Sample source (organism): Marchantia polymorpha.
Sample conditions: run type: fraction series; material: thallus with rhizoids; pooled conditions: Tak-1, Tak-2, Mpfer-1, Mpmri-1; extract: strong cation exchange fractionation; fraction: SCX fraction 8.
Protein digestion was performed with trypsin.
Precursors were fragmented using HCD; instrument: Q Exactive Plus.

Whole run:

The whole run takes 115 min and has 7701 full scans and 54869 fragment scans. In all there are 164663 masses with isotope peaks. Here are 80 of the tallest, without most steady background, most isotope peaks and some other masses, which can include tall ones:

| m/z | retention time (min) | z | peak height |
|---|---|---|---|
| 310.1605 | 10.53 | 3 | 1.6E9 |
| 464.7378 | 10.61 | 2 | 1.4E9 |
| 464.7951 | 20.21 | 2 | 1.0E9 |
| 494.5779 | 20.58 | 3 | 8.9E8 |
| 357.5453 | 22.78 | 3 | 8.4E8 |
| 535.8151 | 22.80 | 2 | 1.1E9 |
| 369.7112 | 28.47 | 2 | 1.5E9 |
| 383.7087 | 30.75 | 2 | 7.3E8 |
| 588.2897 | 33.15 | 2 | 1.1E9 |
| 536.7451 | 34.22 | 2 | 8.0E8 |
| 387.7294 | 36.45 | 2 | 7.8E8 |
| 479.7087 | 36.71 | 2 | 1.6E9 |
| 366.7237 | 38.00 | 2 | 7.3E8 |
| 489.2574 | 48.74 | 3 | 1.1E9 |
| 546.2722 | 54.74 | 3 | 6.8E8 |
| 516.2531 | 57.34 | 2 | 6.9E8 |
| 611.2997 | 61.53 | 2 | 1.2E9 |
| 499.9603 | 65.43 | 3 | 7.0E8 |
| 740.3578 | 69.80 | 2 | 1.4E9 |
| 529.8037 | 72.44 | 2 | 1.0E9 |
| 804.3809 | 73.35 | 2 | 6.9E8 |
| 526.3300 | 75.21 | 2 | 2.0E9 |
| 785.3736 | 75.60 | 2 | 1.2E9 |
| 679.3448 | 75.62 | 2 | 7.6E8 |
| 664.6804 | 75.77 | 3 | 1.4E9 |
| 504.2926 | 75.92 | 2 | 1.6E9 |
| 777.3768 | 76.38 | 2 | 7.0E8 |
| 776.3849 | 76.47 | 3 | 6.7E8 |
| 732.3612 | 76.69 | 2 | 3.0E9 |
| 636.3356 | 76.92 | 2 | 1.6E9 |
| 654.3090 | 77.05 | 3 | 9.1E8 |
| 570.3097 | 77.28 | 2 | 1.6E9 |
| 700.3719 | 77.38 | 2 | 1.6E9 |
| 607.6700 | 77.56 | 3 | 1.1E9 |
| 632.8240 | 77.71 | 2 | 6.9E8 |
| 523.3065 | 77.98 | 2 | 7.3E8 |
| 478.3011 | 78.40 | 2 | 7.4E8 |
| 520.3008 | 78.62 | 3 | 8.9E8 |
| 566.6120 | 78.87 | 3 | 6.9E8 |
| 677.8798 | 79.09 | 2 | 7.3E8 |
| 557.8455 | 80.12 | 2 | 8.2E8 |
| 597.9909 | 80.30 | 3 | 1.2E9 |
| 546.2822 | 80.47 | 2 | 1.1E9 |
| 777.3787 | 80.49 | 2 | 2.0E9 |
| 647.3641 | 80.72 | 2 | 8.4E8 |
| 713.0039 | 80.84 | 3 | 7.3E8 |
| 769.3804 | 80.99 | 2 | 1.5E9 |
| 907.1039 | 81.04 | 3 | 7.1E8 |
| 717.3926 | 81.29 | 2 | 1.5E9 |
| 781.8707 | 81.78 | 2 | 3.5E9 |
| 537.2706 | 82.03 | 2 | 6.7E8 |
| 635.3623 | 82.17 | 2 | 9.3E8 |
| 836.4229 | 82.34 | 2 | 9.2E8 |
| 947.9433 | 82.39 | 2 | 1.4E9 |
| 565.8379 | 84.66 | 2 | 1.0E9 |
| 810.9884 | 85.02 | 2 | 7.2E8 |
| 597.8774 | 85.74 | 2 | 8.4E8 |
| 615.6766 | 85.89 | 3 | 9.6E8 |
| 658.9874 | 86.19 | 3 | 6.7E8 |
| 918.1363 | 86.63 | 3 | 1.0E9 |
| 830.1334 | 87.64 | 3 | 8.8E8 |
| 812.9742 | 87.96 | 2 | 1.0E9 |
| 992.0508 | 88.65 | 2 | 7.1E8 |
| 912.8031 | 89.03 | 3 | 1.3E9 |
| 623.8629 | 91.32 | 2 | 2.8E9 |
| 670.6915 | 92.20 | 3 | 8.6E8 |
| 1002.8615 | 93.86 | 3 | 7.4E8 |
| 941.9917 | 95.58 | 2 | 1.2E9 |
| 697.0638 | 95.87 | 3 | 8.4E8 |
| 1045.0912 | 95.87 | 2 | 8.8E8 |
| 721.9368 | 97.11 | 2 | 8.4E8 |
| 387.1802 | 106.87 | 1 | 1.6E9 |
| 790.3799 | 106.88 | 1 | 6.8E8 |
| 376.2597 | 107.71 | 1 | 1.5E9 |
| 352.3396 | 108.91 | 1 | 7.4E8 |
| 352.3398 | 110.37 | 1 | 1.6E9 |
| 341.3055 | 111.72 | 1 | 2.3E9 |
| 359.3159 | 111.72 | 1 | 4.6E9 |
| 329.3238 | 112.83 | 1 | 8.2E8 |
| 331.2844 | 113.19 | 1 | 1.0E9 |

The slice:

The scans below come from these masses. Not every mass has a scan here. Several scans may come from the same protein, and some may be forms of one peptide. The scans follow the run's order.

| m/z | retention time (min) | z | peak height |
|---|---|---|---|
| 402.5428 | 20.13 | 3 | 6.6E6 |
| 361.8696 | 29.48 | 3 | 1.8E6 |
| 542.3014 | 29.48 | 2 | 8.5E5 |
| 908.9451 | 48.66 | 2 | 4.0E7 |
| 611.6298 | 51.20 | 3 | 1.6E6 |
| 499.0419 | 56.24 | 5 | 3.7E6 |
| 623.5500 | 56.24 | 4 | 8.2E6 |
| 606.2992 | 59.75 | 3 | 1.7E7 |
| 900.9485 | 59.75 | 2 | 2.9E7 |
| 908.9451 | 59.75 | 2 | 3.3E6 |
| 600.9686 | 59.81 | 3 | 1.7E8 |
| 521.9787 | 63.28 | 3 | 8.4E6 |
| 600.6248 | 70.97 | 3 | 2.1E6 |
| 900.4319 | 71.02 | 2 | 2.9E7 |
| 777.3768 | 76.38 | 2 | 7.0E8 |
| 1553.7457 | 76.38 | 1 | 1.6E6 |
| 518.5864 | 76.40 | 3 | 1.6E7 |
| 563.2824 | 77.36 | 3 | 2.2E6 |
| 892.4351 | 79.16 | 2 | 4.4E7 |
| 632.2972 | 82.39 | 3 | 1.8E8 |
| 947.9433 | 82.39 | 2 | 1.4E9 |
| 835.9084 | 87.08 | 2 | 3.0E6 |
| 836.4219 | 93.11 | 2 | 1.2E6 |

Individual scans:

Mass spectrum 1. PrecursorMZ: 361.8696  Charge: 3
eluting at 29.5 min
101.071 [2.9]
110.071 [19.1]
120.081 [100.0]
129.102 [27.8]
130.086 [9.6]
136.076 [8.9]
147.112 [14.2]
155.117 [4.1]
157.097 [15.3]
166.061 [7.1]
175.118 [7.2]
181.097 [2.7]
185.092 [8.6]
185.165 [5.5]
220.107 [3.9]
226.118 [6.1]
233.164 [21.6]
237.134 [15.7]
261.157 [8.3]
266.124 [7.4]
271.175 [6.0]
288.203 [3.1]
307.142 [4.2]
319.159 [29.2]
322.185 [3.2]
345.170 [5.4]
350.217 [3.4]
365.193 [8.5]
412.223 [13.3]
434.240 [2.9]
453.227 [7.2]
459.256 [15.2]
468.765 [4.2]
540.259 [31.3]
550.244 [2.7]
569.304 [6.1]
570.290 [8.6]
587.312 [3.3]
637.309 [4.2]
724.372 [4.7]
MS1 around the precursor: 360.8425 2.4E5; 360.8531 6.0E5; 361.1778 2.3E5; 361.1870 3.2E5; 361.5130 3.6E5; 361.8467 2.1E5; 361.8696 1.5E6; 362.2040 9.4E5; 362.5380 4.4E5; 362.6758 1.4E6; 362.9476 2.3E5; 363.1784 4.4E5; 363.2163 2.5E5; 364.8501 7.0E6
Fragment ions: 101.071 (imm(Q)), 110.071 (imm(H)), 120.081 (imm(F)), 129.102 (y_1-H2O), 130.086 (y_1-NH3), 147.112 (y_1), 226.118 (int. QP), 233.164 (a_2), 237.134 (int. VH), 261.157 (b_2), 266.124 (int. HQ), 350.217 (int. IVH), 365.193 (int. VHQ), 412.223 (b_7++), 459.256 (y_4), 468.765 (y_8++), 569.304 (y_5-H2O), 570.290 (y_5-NH3), 587.312 (y_5), 724.372 (y_6)
Assignment: FIVHQPTNK [0.99]
Protein: a variant or close relative of Ribulose bisphosphate carboxylase small subunit, chloroplastic (RBCS, A0A176WD83)

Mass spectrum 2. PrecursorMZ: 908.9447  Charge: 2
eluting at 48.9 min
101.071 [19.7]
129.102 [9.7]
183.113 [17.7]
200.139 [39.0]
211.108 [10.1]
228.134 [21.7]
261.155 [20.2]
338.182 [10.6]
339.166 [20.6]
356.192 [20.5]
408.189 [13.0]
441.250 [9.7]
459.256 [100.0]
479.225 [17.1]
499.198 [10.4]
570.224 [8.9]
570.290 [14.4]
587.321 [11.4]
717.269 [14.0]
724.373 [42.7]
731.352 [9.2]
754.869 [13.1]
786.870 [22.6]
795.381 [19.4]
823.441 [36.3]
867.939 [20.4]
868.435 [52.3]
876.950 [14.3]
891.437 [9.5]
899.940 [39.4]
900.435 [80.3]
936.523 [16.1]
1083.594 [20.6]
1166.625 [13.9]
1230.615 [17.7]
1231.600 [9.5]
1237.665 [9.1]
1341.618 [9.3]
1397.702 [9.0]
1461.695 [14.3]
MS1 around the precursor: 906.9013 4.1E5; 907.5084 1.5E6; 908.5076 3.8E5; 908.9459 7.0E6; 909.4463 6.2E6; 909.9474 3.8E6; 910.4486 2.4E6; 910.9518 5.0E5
Fragment ions: 101.071 (a_1), 129.102 (y_1-H2O), 200.139 (a_2), 211.108 (b_2-NH3), 228.134 (b_2), 261.155 (y_2), 338.182 (b_3-H2O), 339.166 (b_3-NH3), 356.192 (b_3), 459.256 (y_4), 499.198 (b_4-NH3), 570.290 (y_5-NH3), 717.269 (b_6-NH3), 724.373 (y_6), 731.352 (y_12++), 786.870 (y_13-NH3++), 795.381 (y_13++), 823.441 (y_7), 876.950 (parent-CH4SO++), 899.940 (parent-H2O++), 900.435 (parent-NH3++), 936.523 (y_8), 1083.594 (y_9), 1166.625 (y_10-CH4SO), 1237.665 (y_11-CH4SO), 1397.702 (y_12-CH4SO), 1461.695 (y_12)
Assignment: QVQC[Carbamidomethyl]AM[Oxidation]FIVHQPTNK [0.99]
Protein: a variant or close relative of Ribulose bisphosphate carboxylase small subunit, chloroplastic (RBCS, A0A176WD83)

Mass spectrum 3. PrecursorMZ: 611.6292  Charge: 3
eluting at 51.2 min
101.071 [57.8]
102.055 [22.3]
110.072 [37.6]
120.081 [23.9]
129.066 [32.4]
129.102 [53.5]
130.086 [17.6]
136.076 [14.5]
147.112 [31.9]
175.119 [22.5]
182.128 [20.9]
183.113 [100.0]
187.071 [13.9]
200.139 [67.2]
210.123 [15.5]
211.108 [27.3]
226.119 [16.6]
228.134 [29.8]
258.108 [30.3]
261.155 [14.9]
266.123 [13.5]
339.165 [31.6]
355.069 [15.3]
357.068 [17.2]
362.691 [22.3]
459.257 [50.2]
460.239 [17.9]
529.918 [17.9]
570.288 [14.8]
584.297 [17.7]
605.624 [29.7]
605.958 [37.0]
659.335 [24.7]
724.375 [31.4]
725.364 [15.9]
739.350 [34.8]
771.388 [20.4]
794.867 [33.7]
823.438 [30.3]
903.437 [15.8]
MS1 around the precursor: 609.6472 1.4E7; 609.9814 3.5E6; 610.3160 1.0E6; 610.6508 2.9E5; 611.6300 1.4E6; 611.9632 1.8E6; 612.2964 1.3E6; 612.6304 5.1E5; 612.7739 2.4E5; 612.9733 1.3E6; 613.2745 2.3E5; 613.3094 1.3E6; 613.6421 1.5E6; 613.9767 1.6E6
Against scan 2, the neutral mass is about 15.99 Da heavier. Shared peaks include that scan's b_2, y_2, y_4, y_6 and y_7. Moved by the same mass, divided by the ion's charge: scan 2's y_12++ to 739.350.
Fragment ions: 101.071 (a_1), 110.072 (imm(H)), 120.081 (imm(F)), 129.102 (y_1-H2O), 130.086 (y_1-NH3), 147.112 (y_1), 200.139 (a_2), 210.123 (b_2-H2O), 211.108 (b_2-NH3), 226.119 (int. QP), 228.134 (b_2), 261.155 (y_2), 266.123 (int. HQ), 339.165 (b_3-NH3), 362.691 (y_6++), 459.257 (y_4), 570.288 (y_5-NH3), 605.624 (parent-H2O+++), 605.958 (parent-NH3+++), 659.335 (y_11++), 724.375 (y_6), 739.350 (y_12++), 794.867 (y_13-NH3++), 823.438 (y_7)
Assignment: QVQC[Carbamidomethyl]AM[Dioxidation]FIVHQPTNK [0.90]
Protein: a variant or close relative of Ribulose bisphosphate carboxylase small subunit, chloroplastic (RBCS, A0A176WD83)

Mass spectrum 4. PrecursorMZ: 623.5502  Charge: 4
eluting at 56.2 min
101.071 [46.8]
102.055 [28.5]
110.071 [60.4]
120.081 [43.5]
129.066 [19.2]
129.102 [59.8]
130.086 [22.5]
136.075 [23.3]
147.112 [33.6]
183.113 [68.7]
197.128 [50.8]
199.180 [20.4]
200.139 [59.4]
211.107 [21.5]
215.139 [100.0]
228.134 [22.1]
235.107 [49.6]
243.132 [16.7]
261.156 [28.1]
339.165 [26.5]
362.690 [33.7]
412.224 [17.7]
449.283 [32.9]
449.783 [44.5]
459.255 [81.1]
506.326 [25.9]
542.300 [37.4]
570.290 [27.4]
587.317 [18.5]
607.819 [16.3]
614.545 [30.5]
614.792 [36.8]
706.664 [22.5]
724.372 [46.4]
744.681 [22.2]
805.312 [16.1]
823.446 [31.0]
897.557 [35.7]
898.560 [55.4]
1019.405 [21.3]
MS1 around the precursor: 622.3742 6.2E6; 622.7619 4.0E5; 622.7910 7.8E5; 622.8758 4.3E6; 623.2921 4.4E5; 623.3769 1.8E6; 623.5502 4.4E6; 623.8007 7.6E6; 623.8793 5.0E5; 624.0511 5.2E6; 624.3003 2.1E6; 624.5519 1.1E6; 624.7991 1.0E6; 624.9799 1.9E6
Compared with scan 1, this peptide measures about 1407.58 Da heavier. Recurring here: scan 1's y_1, y_4, y_5 and y_6.
Fragment ions: 101.071 (imm(Q)), 110.071 (imm(H)), 120.081 (imm(F)), 129.102 (y_1-H2O), 130.086 (y_1-NH3), 147.112 (y_1), 261.156 (y_2), 362.690 (y_6++), 412.224 (y_7++), 459.255 (y_4), 542.300 (y_9++), 570.290 (y_5-NH3), 587.317 (y_5), 607.819 (y_10++), 724.372 (y_6), 823.446 (y_7)
Assignment: GFDNTRQVQC[Carbamidomethyl]AMFIVHQPTNK [0.90]
Protein: a variant or close relative of Ribulose bisphosphate carboxylase small subunit, chloroplastic (RBCS, A0A176WD83)

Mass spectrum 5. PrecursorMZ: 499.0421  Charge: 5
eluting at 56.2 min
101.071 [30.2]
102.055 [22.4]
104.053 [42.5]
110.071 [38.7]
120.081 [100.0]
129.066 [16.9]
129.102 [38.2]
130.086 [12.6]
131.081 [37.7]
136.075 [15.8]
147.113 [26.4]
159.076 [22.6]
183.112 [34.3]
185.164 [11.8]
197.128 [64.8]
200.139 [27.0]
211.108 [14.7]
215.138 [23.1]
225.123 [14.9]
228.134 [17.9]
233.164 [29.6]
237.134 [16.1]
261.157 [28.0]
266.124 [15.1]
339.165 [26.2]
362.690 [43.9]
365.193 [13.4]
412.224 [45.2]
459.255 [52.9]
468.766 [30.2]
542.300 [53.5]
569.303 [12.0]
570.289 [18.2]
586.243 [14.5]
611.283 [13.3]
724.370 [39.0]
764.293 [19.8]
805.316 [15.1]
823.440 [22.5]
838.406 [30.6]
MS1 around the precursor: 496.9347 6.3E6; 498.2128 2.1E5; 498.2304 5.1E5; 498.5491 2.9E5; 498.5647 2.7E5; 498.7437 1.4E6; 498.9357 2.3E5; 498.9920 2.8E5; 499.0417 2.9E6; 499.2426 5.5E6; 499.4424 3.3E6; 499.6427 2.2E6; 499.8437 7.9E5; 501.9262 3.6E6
The same neutral mass as scan 4, in a different charge state and at about the same time. The peaks in common include that scan's y_1, y_2, y_4, y_6, y_6++, y_7, y_7++ and y_9++.
Fragment ions: 101.071 (imm(Q)), 104.053 (imm(M)), 110.071 (imm(H)), 120.081 (imm(F)), 129.102 (y_1-H2O), 130.086 (y_1-NH3), 131.081 (y_2++), 147.113 (y_1), 200.139 (int. QV-CO), 228.134 (int. QV), 237.134 (int. VH), 261.157 (y_2), 266.124 (int. HQ), 362.690 (y_6++), 365.193 (int. VHQ), 412.224 (y_7++), 459.255 (y_4), 468.766 (y_8++), 542.300 (y_9++), 569.303 (y_5-H2O), 570.289 (y_5-NH3), 724.370 (y_6), 823.440 (y_7)
Assignment: GFDNTRQVQC[Carbamidomethyl]AMFIVHQPTNK [0.90]
Protein: a variant or close relative of Ribulose bisphosphate carboxylase small subunit, chloroplastic (RBCS, A0A176WD83)

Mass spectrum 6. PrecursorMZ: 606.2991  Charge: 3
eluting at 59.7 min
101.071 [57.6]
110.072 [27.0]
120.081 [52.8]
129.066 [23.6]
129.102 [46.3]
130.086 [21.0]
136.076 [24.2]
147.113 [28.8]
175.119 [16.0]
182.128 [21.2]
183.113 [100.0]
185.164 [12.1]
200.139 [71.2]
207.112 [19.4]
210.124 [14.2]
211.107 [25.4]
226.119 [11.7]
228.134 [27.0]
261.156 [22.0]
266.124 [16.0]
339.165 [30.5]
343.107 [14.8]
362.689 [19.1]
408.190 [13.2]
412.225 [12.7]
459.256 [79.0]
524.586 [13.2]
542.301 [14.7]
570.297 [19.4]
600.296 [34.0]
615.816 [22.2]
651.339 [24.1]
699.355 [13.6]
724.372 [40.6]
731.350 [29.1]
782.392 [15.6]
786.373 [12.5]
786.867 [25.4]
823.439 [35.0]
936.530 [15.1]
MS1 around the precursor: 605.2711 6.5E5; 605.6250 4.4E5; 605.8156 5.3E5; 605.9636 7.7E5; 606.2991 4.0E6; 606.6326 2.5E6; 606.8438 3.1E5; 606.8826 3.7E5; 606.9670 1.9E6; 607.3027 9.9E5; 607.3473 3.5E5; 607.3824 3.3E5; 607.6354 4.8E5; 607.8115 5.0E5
The same neutral mass as scan 2, at another charge, but 11 min later. Shared peaks include that scan's b_2, y_2, y_4, y_6, y_7, y_8 and y_12++.
Fragment ions: 101.071 (a_1), 110.072 (imm(H)), 120.081 (imm(F)), 129.102 (y_1-H2O), 130.086 (y_1-NH3), 147.113 (y_1), 200.139 (a_2), 210.124 (b_2-H2O), 211.107 (b_2-NH3), 226.119 (int. QP), 228.134 (b_2), 261.156 (y_2), 266.124 (int. HQ), 339.165 (b_3-NH3), 362.689 (y_6++), 412.225 (y_7++), 459.256 (y_4), 542.301 (y_9++), 600.296 (parent-H2O+++), 615.816 (y_10++), 651.339 (y_11++), 699.355 (y_12-CH4SO++), 724.372 (y_6), 731.350 (y_12++), 786.373 (y_13-H2O++), 786.867 (y_13-NH3++), 823.439 (y_7), 936.530 (y_8)
Assignment: QVQC[Carbamidomethyl]AM[Oxidation]FIVHQPTNK [0.99]
Protein: a variant or close relative of Ribulose bisphosphate carboxylase small subunit, chloroplastic (RBCS, A0A176WD83)

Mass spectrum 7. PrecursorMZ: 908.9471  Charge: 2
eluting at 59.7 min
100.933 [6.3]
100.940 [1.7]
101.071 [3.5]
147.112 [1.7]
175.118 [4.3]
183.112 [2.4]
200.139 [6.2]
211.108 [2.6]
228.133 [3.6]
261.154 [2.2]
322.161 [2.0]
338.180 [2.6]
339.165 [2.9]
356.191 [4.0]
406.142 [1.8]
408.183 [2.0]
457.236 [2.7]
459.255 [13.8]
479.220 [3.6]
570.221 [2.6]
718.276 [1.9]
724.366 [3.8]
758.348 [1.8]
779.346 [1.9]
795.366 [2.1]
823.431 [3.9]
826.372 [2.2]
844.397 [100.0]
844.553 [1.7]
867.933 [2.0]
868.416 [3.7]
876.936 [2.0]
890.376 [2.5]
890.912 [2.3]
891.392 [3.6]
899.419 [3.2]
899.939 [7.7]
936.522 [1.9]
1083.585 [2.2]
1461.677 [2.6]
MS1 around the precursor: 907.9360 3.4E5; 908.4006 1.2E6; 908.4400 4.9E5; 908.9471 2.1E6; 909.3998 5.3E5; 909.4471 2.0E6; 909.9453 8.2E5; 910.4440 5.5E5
The same neutral mass as scan 6, in a different charge state and at about the same time. Shared peaks include scan 6's b_2, y_1, y_2, y_4, y_6, y_7 and y_8.
Fragment ions: 101.071 (a_1), 147.112 (y_1), 200.139 (a_2), 211.108 (b_2-NH3), 228.133 (b_2), 261.154 (y_2), 338.180 (b_3-H2O), 339.165 (b_3-NH3), 356.191 (b_3), 459.255 (y_4), 570.221 (b_5-NH3), 724.366 (y_6), 795.366 (y_13++), 823.431 (y_7), 876.936 (parent-CH4SO++), 899.939 (parent-H2O++), 936.522 (y_8), 1083.585 (y_9), 1461.677 (y_12)
Assignment: QVQC[Carbamidomethyl]AM[Oxidation]FIVHQPTNK [0.99]
Protein: a variant or close relative of Ribulose bisphosphate carboxylase small subunit, chloroplastic (RBCS, A0A176WD83)

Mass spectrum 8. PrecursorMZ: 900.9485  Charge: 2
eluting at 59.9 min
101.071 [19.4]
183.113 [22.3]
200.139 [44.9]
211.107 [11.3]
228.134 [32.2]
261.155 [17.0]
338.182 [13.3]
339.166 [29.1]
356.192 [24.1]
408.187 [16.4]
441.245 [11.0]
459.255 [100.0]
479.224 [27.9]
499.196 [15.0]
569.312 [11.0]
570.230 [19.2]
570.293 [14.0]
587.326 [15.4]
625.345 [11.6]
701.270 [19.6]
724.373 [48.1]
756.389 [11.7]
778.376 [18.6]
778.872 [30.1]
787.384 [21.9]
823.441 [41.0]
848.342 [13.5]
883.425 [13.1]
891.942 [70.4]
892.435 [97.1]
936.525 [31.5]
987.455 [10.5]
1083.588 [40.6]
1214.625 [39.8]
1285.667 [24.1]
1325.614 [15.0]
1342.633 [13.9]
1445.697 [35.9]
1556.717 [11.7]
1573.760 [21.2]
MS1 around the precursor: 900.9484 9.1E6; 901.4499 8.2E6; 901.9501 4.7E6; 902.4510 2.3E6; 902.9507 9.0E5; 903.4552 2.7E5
Relative to scan 2, the neutral mass is about 15.99 Da lighter. The peaks in common include scan 2's b_2, b_3, y_2, y_4, y_6, y_7, y_8 and y_9. Shifted by that mass, divided by the ion's charge: that scan's y_12 to 1445.697, y_13++ to 787.384.
Fragment ions: 101.071 (a_1), 200.139 (a_2), 211.107 (b_2-NH3), 228.134 (b_2), 261.155 (y_2), 338.182 (b_3-H2O), 339.166 (b_3-NH3), 356.192 (b_3), 441.245 (y_4-H2O), 459.255 (y_4), 499.196 (b_4-NH3), 570.230 (b_5-NH3), 701.270 (b_6-NH3), 724.373 (y_6), 778.376 (y_13-H2O++), 778.872 (y_13-NH3++), 787.384 (y_13++), 823.441 (y_7), 848.342 (b_7-NH3), 891.942 (parent-H2O++), 892.435 (parent-NH3++), 936.525 (y_8), 1083.588 (y_9), 1214.625 (y_10), 1285.667 (y_11), 1325.614 (b_11-NH3), 1342.633 (b_11), 1445.697 (y_12), 1573.760 (y_13)
Assignment: QVQC[Carbamidomethyl]AMFIVHQPTNK [0.99]
Protein: a variant or close relative of Ribulose bisphosphate carboxylase small subunit, chloroplastic (RBCS, A0A176WD83)

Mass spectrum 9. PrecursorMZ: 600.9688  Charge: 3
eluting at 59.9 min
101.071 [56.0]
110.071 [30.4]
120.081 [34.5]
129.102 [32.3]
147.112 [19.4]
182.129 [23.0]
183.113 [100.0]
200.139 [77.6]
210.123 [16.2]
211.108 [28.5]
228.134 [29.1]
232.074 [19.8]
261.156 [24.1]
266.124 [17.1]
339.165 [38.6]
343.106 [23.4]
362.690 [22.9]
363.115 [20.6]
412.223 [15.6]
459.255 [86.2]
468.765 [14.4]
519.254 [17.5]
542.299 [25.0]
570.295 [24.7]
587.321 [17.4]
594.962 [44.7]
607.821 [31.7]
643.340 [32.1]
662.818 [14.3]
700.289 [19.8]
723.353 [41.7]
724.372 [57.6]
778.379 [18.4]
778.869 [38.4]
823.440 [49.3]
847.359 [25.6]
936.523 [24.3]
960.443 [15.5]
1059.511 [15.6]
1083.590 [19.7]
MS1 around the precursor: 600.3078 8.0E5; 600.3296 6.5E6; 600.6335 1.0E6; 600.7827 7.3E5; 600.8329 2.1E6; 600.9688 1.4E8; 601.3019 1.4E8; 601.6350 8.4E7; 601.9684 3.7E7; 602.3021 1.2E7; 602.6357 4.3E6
The same neutral mass as scan 8, at another charge and at about the same time. Recurring here: scan 8's b_2, y_2, y_4, y_6, y_7, y_8 and y_9.
Fragment ions: 101.071 (a_1), 110.071 (imm(H)), 120.081 (imm(F)), 129.102 (y_1-H2O), 147.112 (y_1), 200.139 (a_2), 210.123 (b_2-H2O), 211.108 (b_2-NH3), 228.134 (b_2), 232.074 (int. C[Carbamidomethyl]A), 261.156 (y_2), 266.124 (int. HQ), 339.165 (b_3-NH3), 362.690 (y_6++), 363.115 (int. C[Carbamidomethyl]AM), 412.223 (y_7++), 459.255 (y_4), 468.765 (y_8++), 542.299 (y_9++), 594.962 (parent-H2O+++), 607.821 (y_10++), 643.340 (y_11++), 662.818 (b_11-H2O++), 700.289 (b_6-H2O), 723.353 (y_12++), 724.372 (y_6), 778.379 (y_13-H2O++), 778.869 (y_13-NH3++), 823.440 (y_7), 847.359 (b_7-H2O), 936.523 (y_8), 960.443 (b_8-H2O), 1059.511 (b_9-H2O), 1083.590 (y_9)
Assignment: QVQC[Carbamidomethyl]AMFIVHQPTNK [0.99]
Protein: a variant or close relative of Ribulose bisphosphate carboxylase small subunit, chloroplastic (RBCS, A0A176WD83)

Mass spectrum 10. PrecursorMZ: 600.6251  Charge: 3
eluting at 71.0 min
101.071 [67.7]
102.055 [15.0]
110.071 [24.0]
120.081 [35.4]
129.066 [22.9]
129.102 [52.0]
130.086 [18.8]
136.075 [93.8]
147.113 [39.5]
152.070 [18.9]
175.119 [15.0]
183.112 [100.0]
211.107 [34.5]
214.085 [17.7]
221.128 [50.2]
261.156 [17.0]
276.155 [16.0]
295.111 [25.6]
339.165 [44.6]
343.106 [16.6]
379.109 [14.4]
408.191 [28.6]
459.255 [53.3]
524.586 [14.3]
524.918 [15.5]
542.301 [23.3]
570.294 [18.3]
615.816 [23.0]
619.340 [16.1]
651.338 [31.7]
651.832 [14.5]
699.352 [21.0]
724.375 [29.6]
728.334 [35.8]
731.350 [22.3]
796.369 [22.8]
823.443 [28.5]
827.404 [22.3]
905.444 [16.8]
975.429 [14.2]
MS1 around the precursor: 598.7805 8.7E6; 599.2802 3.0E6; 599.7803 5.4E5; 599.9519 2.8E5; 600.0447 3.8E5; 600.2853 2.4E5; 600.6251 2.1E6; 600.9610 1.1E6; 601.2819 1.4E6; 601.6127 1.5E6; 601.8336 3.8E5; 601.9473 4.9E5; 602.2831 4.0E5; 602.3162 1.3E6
Against scan 2, this peptide measures about 17.02 Da lighter. The peaks in common include scan 2's y_2, y_4, y_6, y_7 and y_12++. Moved by the same mass: scan 2's b_2 to 211.107, b_3 to 339.165.
Fragment ions: 101.071 (imm(Q)), 110.071 (imm(H)), 120.081 (imm(F)), 129.102 (y_1-H2O), 130.086 (y_1-NH3), 147.113 (y_1), 183.112 (a_2), 211.107 (b_2), 221.128 (y_4-H2O++), 261.156 (y_2), 295.111 (int. M[Oxidation]F), 339.165 (b_3), 379.109 (int. C[Carbamidomethyl]AM[Oxidation]), 408.191 (int. M[Oxidation]FI), 459.255 (y_4), 542.301 (y_9++), 570.294 (y_5-NH3), 615.816 (y_10++), 619.340 (y_11-CH4SO++), 651.338 (y_11++), 699.352 (y_12-CH4SO++), 724.375 (y_6), 731.350 (y_12++), 823.443 (y_7)
Assignment: [Gln->pyro-Glu]-QVQC[Carbamidomethyl]AM[Oxidation]FIVHQPTNK [0.99]
Protein: a variant or close relative of Ribulose bisphosphate carboxylase small subunit, chloroplastic (RBCS, A0A176WD83)

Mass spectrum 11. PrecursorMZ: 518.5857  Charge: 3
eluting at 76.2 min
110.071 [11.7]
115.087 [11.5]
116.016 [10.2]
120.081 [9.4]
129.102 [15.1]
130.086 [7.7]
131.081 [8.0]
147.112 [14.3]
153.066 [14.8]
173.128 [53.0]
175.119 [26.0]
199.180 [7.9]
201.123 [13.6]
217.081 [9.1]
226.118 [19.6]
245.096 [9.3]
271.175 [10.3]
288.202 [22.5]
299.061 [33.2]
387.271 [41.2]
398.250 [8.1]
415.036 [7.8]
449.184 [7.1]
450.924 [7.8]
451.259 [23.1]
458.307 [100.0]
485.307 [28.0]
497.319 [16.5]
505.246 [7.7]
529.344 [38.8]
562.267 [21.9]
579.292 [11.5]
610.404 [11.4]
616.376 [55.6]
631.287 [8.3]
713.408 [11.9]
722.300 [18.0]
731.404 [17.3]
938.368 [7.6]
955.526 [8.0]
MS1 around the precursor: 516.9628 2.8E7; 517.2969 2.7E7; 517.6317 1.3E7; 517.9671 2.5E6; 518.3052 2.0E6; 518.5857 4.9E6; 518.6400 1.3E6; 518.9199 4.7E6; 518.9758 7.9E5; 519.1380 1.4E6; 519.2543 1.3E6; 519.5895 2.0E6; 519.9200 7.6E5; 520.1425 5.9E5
Fragment ions: 120.081 (imm(F)), 175.119 (y_1), 217.081 (int. TD), 245.096 (int. PM[Oxidation]), 271.175 (y_2-NH3), 288.202 (y_2), 387.271 (y_3), 449.184 (int. PM[Oxidation]FG), 458.307 (y_4), 505.246 (b_4), 529.344 (y_5), 562.267 (b_5), 616.376 (y_6), 722.300 (b_6), 731.404 (y_7), 938.368 (b_8)
Assignment: LPM[Oxidation]FGC[Carbamidomethyl]TDSAAVLR [0.99]
Protein: a variant or close relative of Ribulose bisphosphate carboxylase small subunit, chloroplastic (RBCS, A0A176WD83)

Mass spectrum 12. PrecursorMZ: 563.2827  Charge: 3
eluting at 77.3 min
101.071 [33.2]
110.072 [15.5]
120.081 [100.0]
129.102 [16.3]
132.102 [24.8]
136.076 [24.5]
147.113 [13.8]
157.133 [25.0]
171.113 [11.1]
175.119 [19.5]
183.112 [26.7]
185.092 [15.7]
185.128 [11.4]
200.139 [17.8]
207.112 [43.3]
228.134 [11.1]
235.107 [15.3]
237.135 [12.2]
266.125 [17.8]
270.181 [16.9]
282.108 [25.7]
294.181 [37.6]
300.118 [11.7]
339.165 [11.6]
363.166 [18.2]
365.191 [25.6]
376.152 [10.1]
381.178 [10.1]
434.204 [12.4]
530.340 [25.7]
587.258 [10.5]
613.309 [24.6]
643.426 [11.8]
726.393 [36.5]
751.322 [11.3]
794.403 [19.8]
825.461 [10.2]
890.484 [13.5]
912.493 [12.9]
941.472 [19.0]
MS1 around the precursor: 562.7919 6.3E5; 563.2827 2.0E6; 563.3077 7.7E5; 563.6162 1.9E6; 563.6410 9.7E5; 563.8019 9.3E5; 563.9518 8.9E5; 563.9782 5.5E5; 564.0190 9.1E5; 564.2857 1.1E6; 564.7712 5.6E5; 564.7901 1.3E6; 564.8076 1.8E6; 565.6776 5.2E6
Fragment ions: 101.071 (a_1), 110.072 (imm(H)), 120.081 (imm(F)), 132.102 (y_1), 200.139 (a_2), 228.134 (b_2), 339.165 (b_3-NH3), 365.191 (int. VHQ), 587.258 (b_5)
Assignment: QVQC[Carbamidomethyl]AM[Oxidation]FIVHQPTL [0.60]
Protein: a variant or close relative of Ribulose bisphosphate carboxylase small subunit, chloroplastic (RBCS, A0A176WD83), if the peptide is right

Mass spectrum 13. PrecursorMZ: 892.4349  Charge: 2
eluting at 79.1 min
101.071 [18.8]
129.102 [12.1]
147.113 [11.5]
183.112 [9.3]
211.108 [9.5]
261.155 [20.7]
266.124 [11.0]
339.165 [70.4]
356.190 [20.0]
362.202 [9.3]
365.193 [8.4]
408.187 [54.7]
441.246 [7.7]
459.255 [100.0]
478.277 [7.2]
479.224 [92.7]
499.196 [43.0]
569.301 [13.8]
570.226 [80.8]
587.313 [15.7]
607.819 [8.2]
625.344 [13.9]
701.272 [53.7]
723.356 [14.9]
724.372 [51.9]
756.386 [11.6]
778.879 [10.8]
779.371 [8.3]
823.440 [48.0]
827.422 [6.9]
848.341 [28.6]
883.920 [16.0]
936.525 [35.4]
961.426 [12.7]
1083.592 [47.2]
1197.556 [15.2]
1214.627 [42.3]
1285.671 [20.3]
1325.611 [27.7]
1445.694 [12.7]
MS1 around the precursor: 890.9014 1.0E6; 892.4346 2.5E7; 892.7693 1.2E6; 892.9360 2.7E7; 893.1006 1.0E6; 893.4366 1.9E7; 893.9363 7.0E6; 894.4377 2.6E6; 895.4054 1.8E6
Compared with scan 10, this peptide measures about 16.00 Da lighter. Shared peaks include scan 10's b_2, b_3, y_1, y_2, y_4, y_6 and y_7. Shifted by that mass, divided by the ion's charge: scan 10's y_10++ to 607.819, y_12++ to 723.356.
Fragment ions: 101.071 (imm(Q)), 129.102 (y_1-H2O), 147.113 (y_1), 183.112 (a_2), 211.108 (b_2), 261.155 (y_2), 266.124 (int. HQ), 339.165 (b_3), 362.202 (y_3), 365.193 (int. VHQ), 441.246 (y_4-H2O), 459.255 (y_4), 478.277 (int. IVHQ), 499.196 (b_4), 569.301 (y_5-H2O), 587.313 (y_5), 607.819 (y_10++), 701.272 (b_6), 723.356 (y_12++), 724.372 (y_6), 823.440 (y_7), 848.341 (b_7), 883.920 (parent-NH3++), 936.525 (y_8), 961.426 (b_8), 1083.592 (y_9), 1197.556 (b_10), 1214.627 (y_10), 1285.671 (y_11), 1325.611 (b_11), 1445.694 (y_12)
Assignment: [Gln->pyro-Glu]-QVQC[Carbamidomethyl]AMFIVHQPTNK [0.99]
Protein: a variant or close relative of Ribulose bisphosphate carboxylase small subunit, chloroplastic (RBCS, A0A176WD83)

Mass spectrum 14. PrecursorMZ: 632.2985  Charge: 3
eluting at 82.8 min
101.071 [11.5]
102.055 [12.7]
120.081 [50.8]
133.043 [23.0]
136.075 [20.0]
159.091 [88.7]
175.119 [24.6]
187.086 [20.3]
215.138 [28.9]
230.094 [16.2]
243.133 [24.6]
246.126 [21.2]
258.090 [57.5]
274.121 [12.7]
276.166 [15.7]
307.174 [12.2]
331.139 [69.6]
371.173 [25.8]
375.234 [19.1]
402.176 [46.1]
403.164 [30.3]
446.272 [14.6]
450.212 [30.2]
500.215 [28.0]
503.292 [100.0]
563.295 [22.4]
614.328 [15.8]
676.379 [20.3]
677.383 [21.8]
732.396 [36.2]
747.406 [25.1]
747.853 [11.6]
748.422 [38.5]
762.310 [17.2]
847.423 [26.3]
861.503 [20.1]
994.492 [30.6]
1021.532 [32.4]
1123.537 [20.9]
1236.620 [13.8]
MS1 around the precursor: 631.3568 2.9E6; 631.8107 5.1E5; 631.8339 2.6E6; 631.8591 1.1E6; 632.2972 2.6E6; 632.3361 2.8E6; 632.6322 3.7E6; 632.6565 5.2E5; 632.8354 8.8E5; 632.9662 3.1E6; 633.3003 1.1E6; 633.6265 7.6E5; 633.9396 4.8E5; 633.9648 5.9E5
Fragment ions: 101.071 (imm(Q)), 102.055 (imm(E)), 120.081 (imm(F)), 133.043 (imm(C(cam))), 159.091 (imm(W)), 175.119 (y_1), 215.138 (int. IE-CO), 230.094 (int. PC[Carbamidomethyl]-CO), 243.133 (int. IE), 246.126 (int. C[Carbamidomethyl]I-CO), 258.090 (int. PC[Carbamidomethyl]), 274.121 (int. C[Carbamidomethyl]I), 276.166 (y_2), 307.174 (y_6-H2O++), 331.139 (b_3), 371.173 (int. PC[Carbamidomethyl]I), 375.234 (y_3), 402.176 (b_4), 403.164 (int. C[Carbamidomethyl]IE), 446.272 (y_4), 500.215 (int. PC[Carbamidomethyl]IE), 503.292 (y_5), 614.328 (y_6-NH3), 732.396 (y_7), 762.310 (int. PC[Carbamidomethyl]IEFD), 847.423 (y_8), 994.492 (y_9), 1123.537 (y_10), 1236.620 (y_11)
Assignment: SGWAPC[Carbamidomethyl]IEFDTQGAVTR [0.99]
Protein: a variant or close relative of Ribulose bisphosphate carboxylase small subunit, chloroplastic (RBCS, A0A176WD83)

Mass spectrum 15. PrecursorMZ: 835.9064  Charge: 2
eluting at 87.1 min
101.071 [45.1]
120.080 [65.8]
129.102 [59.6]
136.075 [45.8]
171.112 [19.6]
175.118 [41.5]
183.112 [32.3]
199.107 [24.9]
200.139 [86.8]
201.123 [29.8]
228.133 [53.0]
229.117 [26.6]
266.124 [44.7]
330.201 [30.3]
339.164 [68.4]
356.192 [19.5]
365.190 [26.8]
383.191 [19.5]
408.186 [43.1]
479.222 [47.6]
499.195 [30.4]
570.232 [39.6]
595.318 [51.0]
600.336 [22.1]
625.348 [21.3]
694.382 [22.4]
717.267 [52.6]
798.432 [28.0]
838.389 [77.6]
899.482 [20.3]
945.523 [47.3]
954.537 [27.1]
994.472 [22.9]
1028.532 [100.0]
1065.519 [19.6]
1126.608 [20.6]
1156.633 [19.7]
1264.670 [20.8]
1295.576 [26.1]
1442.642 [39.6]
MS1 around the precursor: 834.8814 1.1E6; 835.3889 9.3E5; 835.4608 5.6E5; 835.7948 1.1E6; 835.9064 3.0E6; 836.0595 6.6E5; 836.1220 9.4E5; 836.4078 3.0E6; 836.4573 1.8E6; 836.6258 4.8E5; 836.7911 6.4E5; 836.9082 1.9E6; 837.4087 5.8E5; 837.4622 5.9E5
Fragment ions: 101.071 (imm(Q)), 120.080 (imm(F)), 183.112 (a_2), 330.201 (y_3), 339.164 (b_3), 365.190 (int. VHQ), 499.195 (b_4), 570.232 (b_5), 595.318 (y_5), 694.382 (y_6), 717.267 (b_6), 954.537 (y_8)
Assignment: [Gln->pyro-Glu]-QVQC[Carbamidomethyl]AM[Oxidation]FIVHQPTL [0.99]
Protein: a variant or close relative of Ribulose bisphosphate carboxylase small subunit, chloroplastic (RBCS, A0A176WD83)

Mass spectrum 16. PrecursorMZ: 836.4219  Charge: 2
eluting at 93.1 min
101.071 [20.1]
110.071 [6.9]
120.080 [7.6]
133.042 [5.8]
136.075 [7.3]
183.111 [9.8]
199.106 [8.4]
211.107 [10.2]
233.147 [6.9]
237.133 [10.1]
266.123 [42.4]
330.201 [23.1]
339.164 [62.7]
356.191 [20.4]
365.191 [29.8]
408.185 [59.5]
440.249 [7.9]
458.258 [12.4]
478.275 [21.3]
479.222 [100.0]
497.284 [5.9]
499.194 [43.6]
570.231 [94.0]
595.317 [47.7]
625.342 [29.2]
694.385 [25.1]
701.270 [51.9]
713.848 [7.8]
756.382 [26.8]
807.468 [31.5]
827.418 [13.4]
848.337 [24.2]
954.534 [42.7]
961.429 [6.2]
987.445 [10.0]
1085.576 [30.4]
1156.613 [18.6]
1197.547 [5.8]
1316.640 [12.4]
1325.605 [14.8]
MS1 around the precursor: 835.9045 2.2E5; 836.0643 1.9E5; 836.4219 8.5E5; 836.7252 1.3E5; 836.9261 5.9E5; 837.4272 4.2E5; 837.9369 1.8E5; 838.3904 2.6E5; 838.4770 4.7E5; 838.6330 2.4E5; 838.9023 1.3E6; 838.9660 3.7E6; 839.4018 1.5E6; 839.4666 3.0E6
Against scan 15, this peptide measures about 1.03 Da heavier. Shared peaks include that scan's y_3, y_5, y_6 and y_8.
Fragment ions: 101.071 (a_1), 110.071 (imm(H)), 120.080 (imm(F)), 133.042 (imm(C(cam))), 199.106 (int. PT), 211.107 (b_2-NH3), 233.147 (y_2), 237.133 (int. VH), 266.123 (int. HQ), 330.201 (y_3), 339.164 (b_3-NH3), 356.191 (b_3), 365.191 (int. VHQ), 440.249 (y_4-H2O), 458.258 (y_4), 478.275 (int. IVHQ), 497.284 (int. FIVH), 499.194 (b_4-NH3), 570.231 (b_5-NH3), 595.317 (y_5), 694.385 (y_6), 701.270 (b_6-NH3), 713.848 (y_12-H2O++), 807.468 (y_7), 827.418 (parent-H2O++), 848.337 (b_7-NH3), 954.534 (y_8), 961.429 (b_8-NH3), 1085.576 (y_9), 1156.613 (y_10), 1197.547 (b_10-NH3), 1316.640 (y_11), 1325.605 (b_11-NH3)
Assignment: QVQC[Carbamidomethyl]AMFIVHQPTL [0.99]
Protein: a variant or close relative of Ribulose bisphosphate carboxylase small subunit, chloroplastic (RBCS, A0A176WD83)

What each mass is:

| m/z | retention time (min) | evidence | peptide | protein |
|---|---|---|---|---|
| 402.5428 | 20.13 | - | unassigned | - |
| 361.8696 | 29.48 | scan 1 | FIVHQPTNK | a variant or close relative of RBCS |
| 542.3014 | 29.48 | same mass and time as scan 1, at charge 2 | FIVHQPTNK | a variant or close relative of RBCS |
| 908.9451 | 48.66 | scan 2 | QVQC[Carbamidomethyl]AM[Oxidation]FIVHQPTNK | a variant or close relative of RBCS |
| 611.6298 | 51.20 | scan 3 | QVQC[Carbamidomethyl]AM[Dioxidation]FIVHQPTNK | a variant or close relative of RBCS |
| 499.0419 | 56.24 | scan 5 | GFDNTRQVQC[Carbamidomethyl]AMFIVHQPTNK | a variant or close relative of RBCS |
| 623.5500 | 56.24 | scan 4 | GFDNTRQVQC[Carbamidomethyl]AMFIVHQPTNK | a variant or close relative of RBCS |
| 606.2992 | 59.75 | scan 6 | QVQC[Carbamidomethyl]AM[Oxidation]FIVHQPTNK | a variant or close relative of RBCS |
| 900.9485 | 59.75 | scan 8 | QVQC[Carbamidomethyl]AMFIVHQPTNK | a variant or close relative of RBCS |
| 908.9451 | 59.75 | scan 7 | QVQC[Carbamidomethyl]AM[Oxidation]FIVHQPTNK | a variant or close relative of RBCS |
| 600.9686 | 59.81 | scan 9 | QVQC[Carbamidomethyl]AMFIVHQPTNK | a variant or close relative of RBCS |
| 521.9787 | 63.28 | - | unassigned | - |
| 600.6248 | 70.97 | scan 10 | [Gln->pyro-Glu]-QVQC[Carbamidomethyl]AM[Oxidation]FIVHQPTNK | a variant or close relative of RBCS |
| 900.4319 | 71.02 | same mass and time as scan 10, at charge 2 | [Gln->pyro-Glu]-QVQC[Carbamidomethyl]AM[Oxidation]FIVHQPTNK | a variant or close relative of RBCS |
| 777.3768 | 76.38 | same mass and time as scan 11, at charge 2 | LPM[Oxidation]FGC[Carbamidomethyl]TDSAAVLR | a variant or close relative of RBCS |
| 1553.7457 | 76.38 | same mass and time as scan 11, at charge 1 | LPM[Oxidation]FGC[Carbamidomethyl]TDSAAVLR | a variant or close relative of RBCS |
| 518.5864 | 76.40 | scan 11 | LPM[Oxidation]FGC[Carbamidomethyl]TDSAAVLR | a variant or close relative of RBCS |
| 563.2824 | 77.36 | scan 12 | QVQC[Carbamidomethyl]AM[Oxidation]FIVHQPTL (uncertain) | a variant or close relative of RBCS, if the peptide is right |
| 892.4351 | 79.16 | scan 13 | [Gln->pyro-Glu]-QVQC[Carbamidomethyl]AMFIVHQPTNK | a variant or close relative of RBCS |
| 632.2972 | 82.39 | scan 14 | SGWAPC[Carbamidomethyl]IEFDTQGAVTR | a variant or close relative of RBCS |
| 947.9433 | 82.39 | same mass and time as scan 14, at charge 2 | SGWAPC[Carbamidomethyl]IEFDTQGAVTR | a variant or close relative of RBCS |
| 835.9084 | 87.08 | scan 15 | [Gln->pyro-Glu]-QVQC[Carbamidomethyl]AM[Oxidation]FIVHQPTL | a variant or close relative of RBCS |
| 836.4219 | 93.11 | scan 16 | QVQC[Carbamidomethyl]AMFIVHQPTL | a variant or close relative of RBCS |

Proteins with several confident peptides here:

- Scans 1, 2, 3, 4, 5, 6, 7, 8, 9, 10, 11, 13, 14, 15 and 16: 6 peptides of Ribulose bisphosphate carboxylase small subunit, chloroplastic (RBCS, A0A176WD83) or of its close relatives. Scan 12 may belong here too.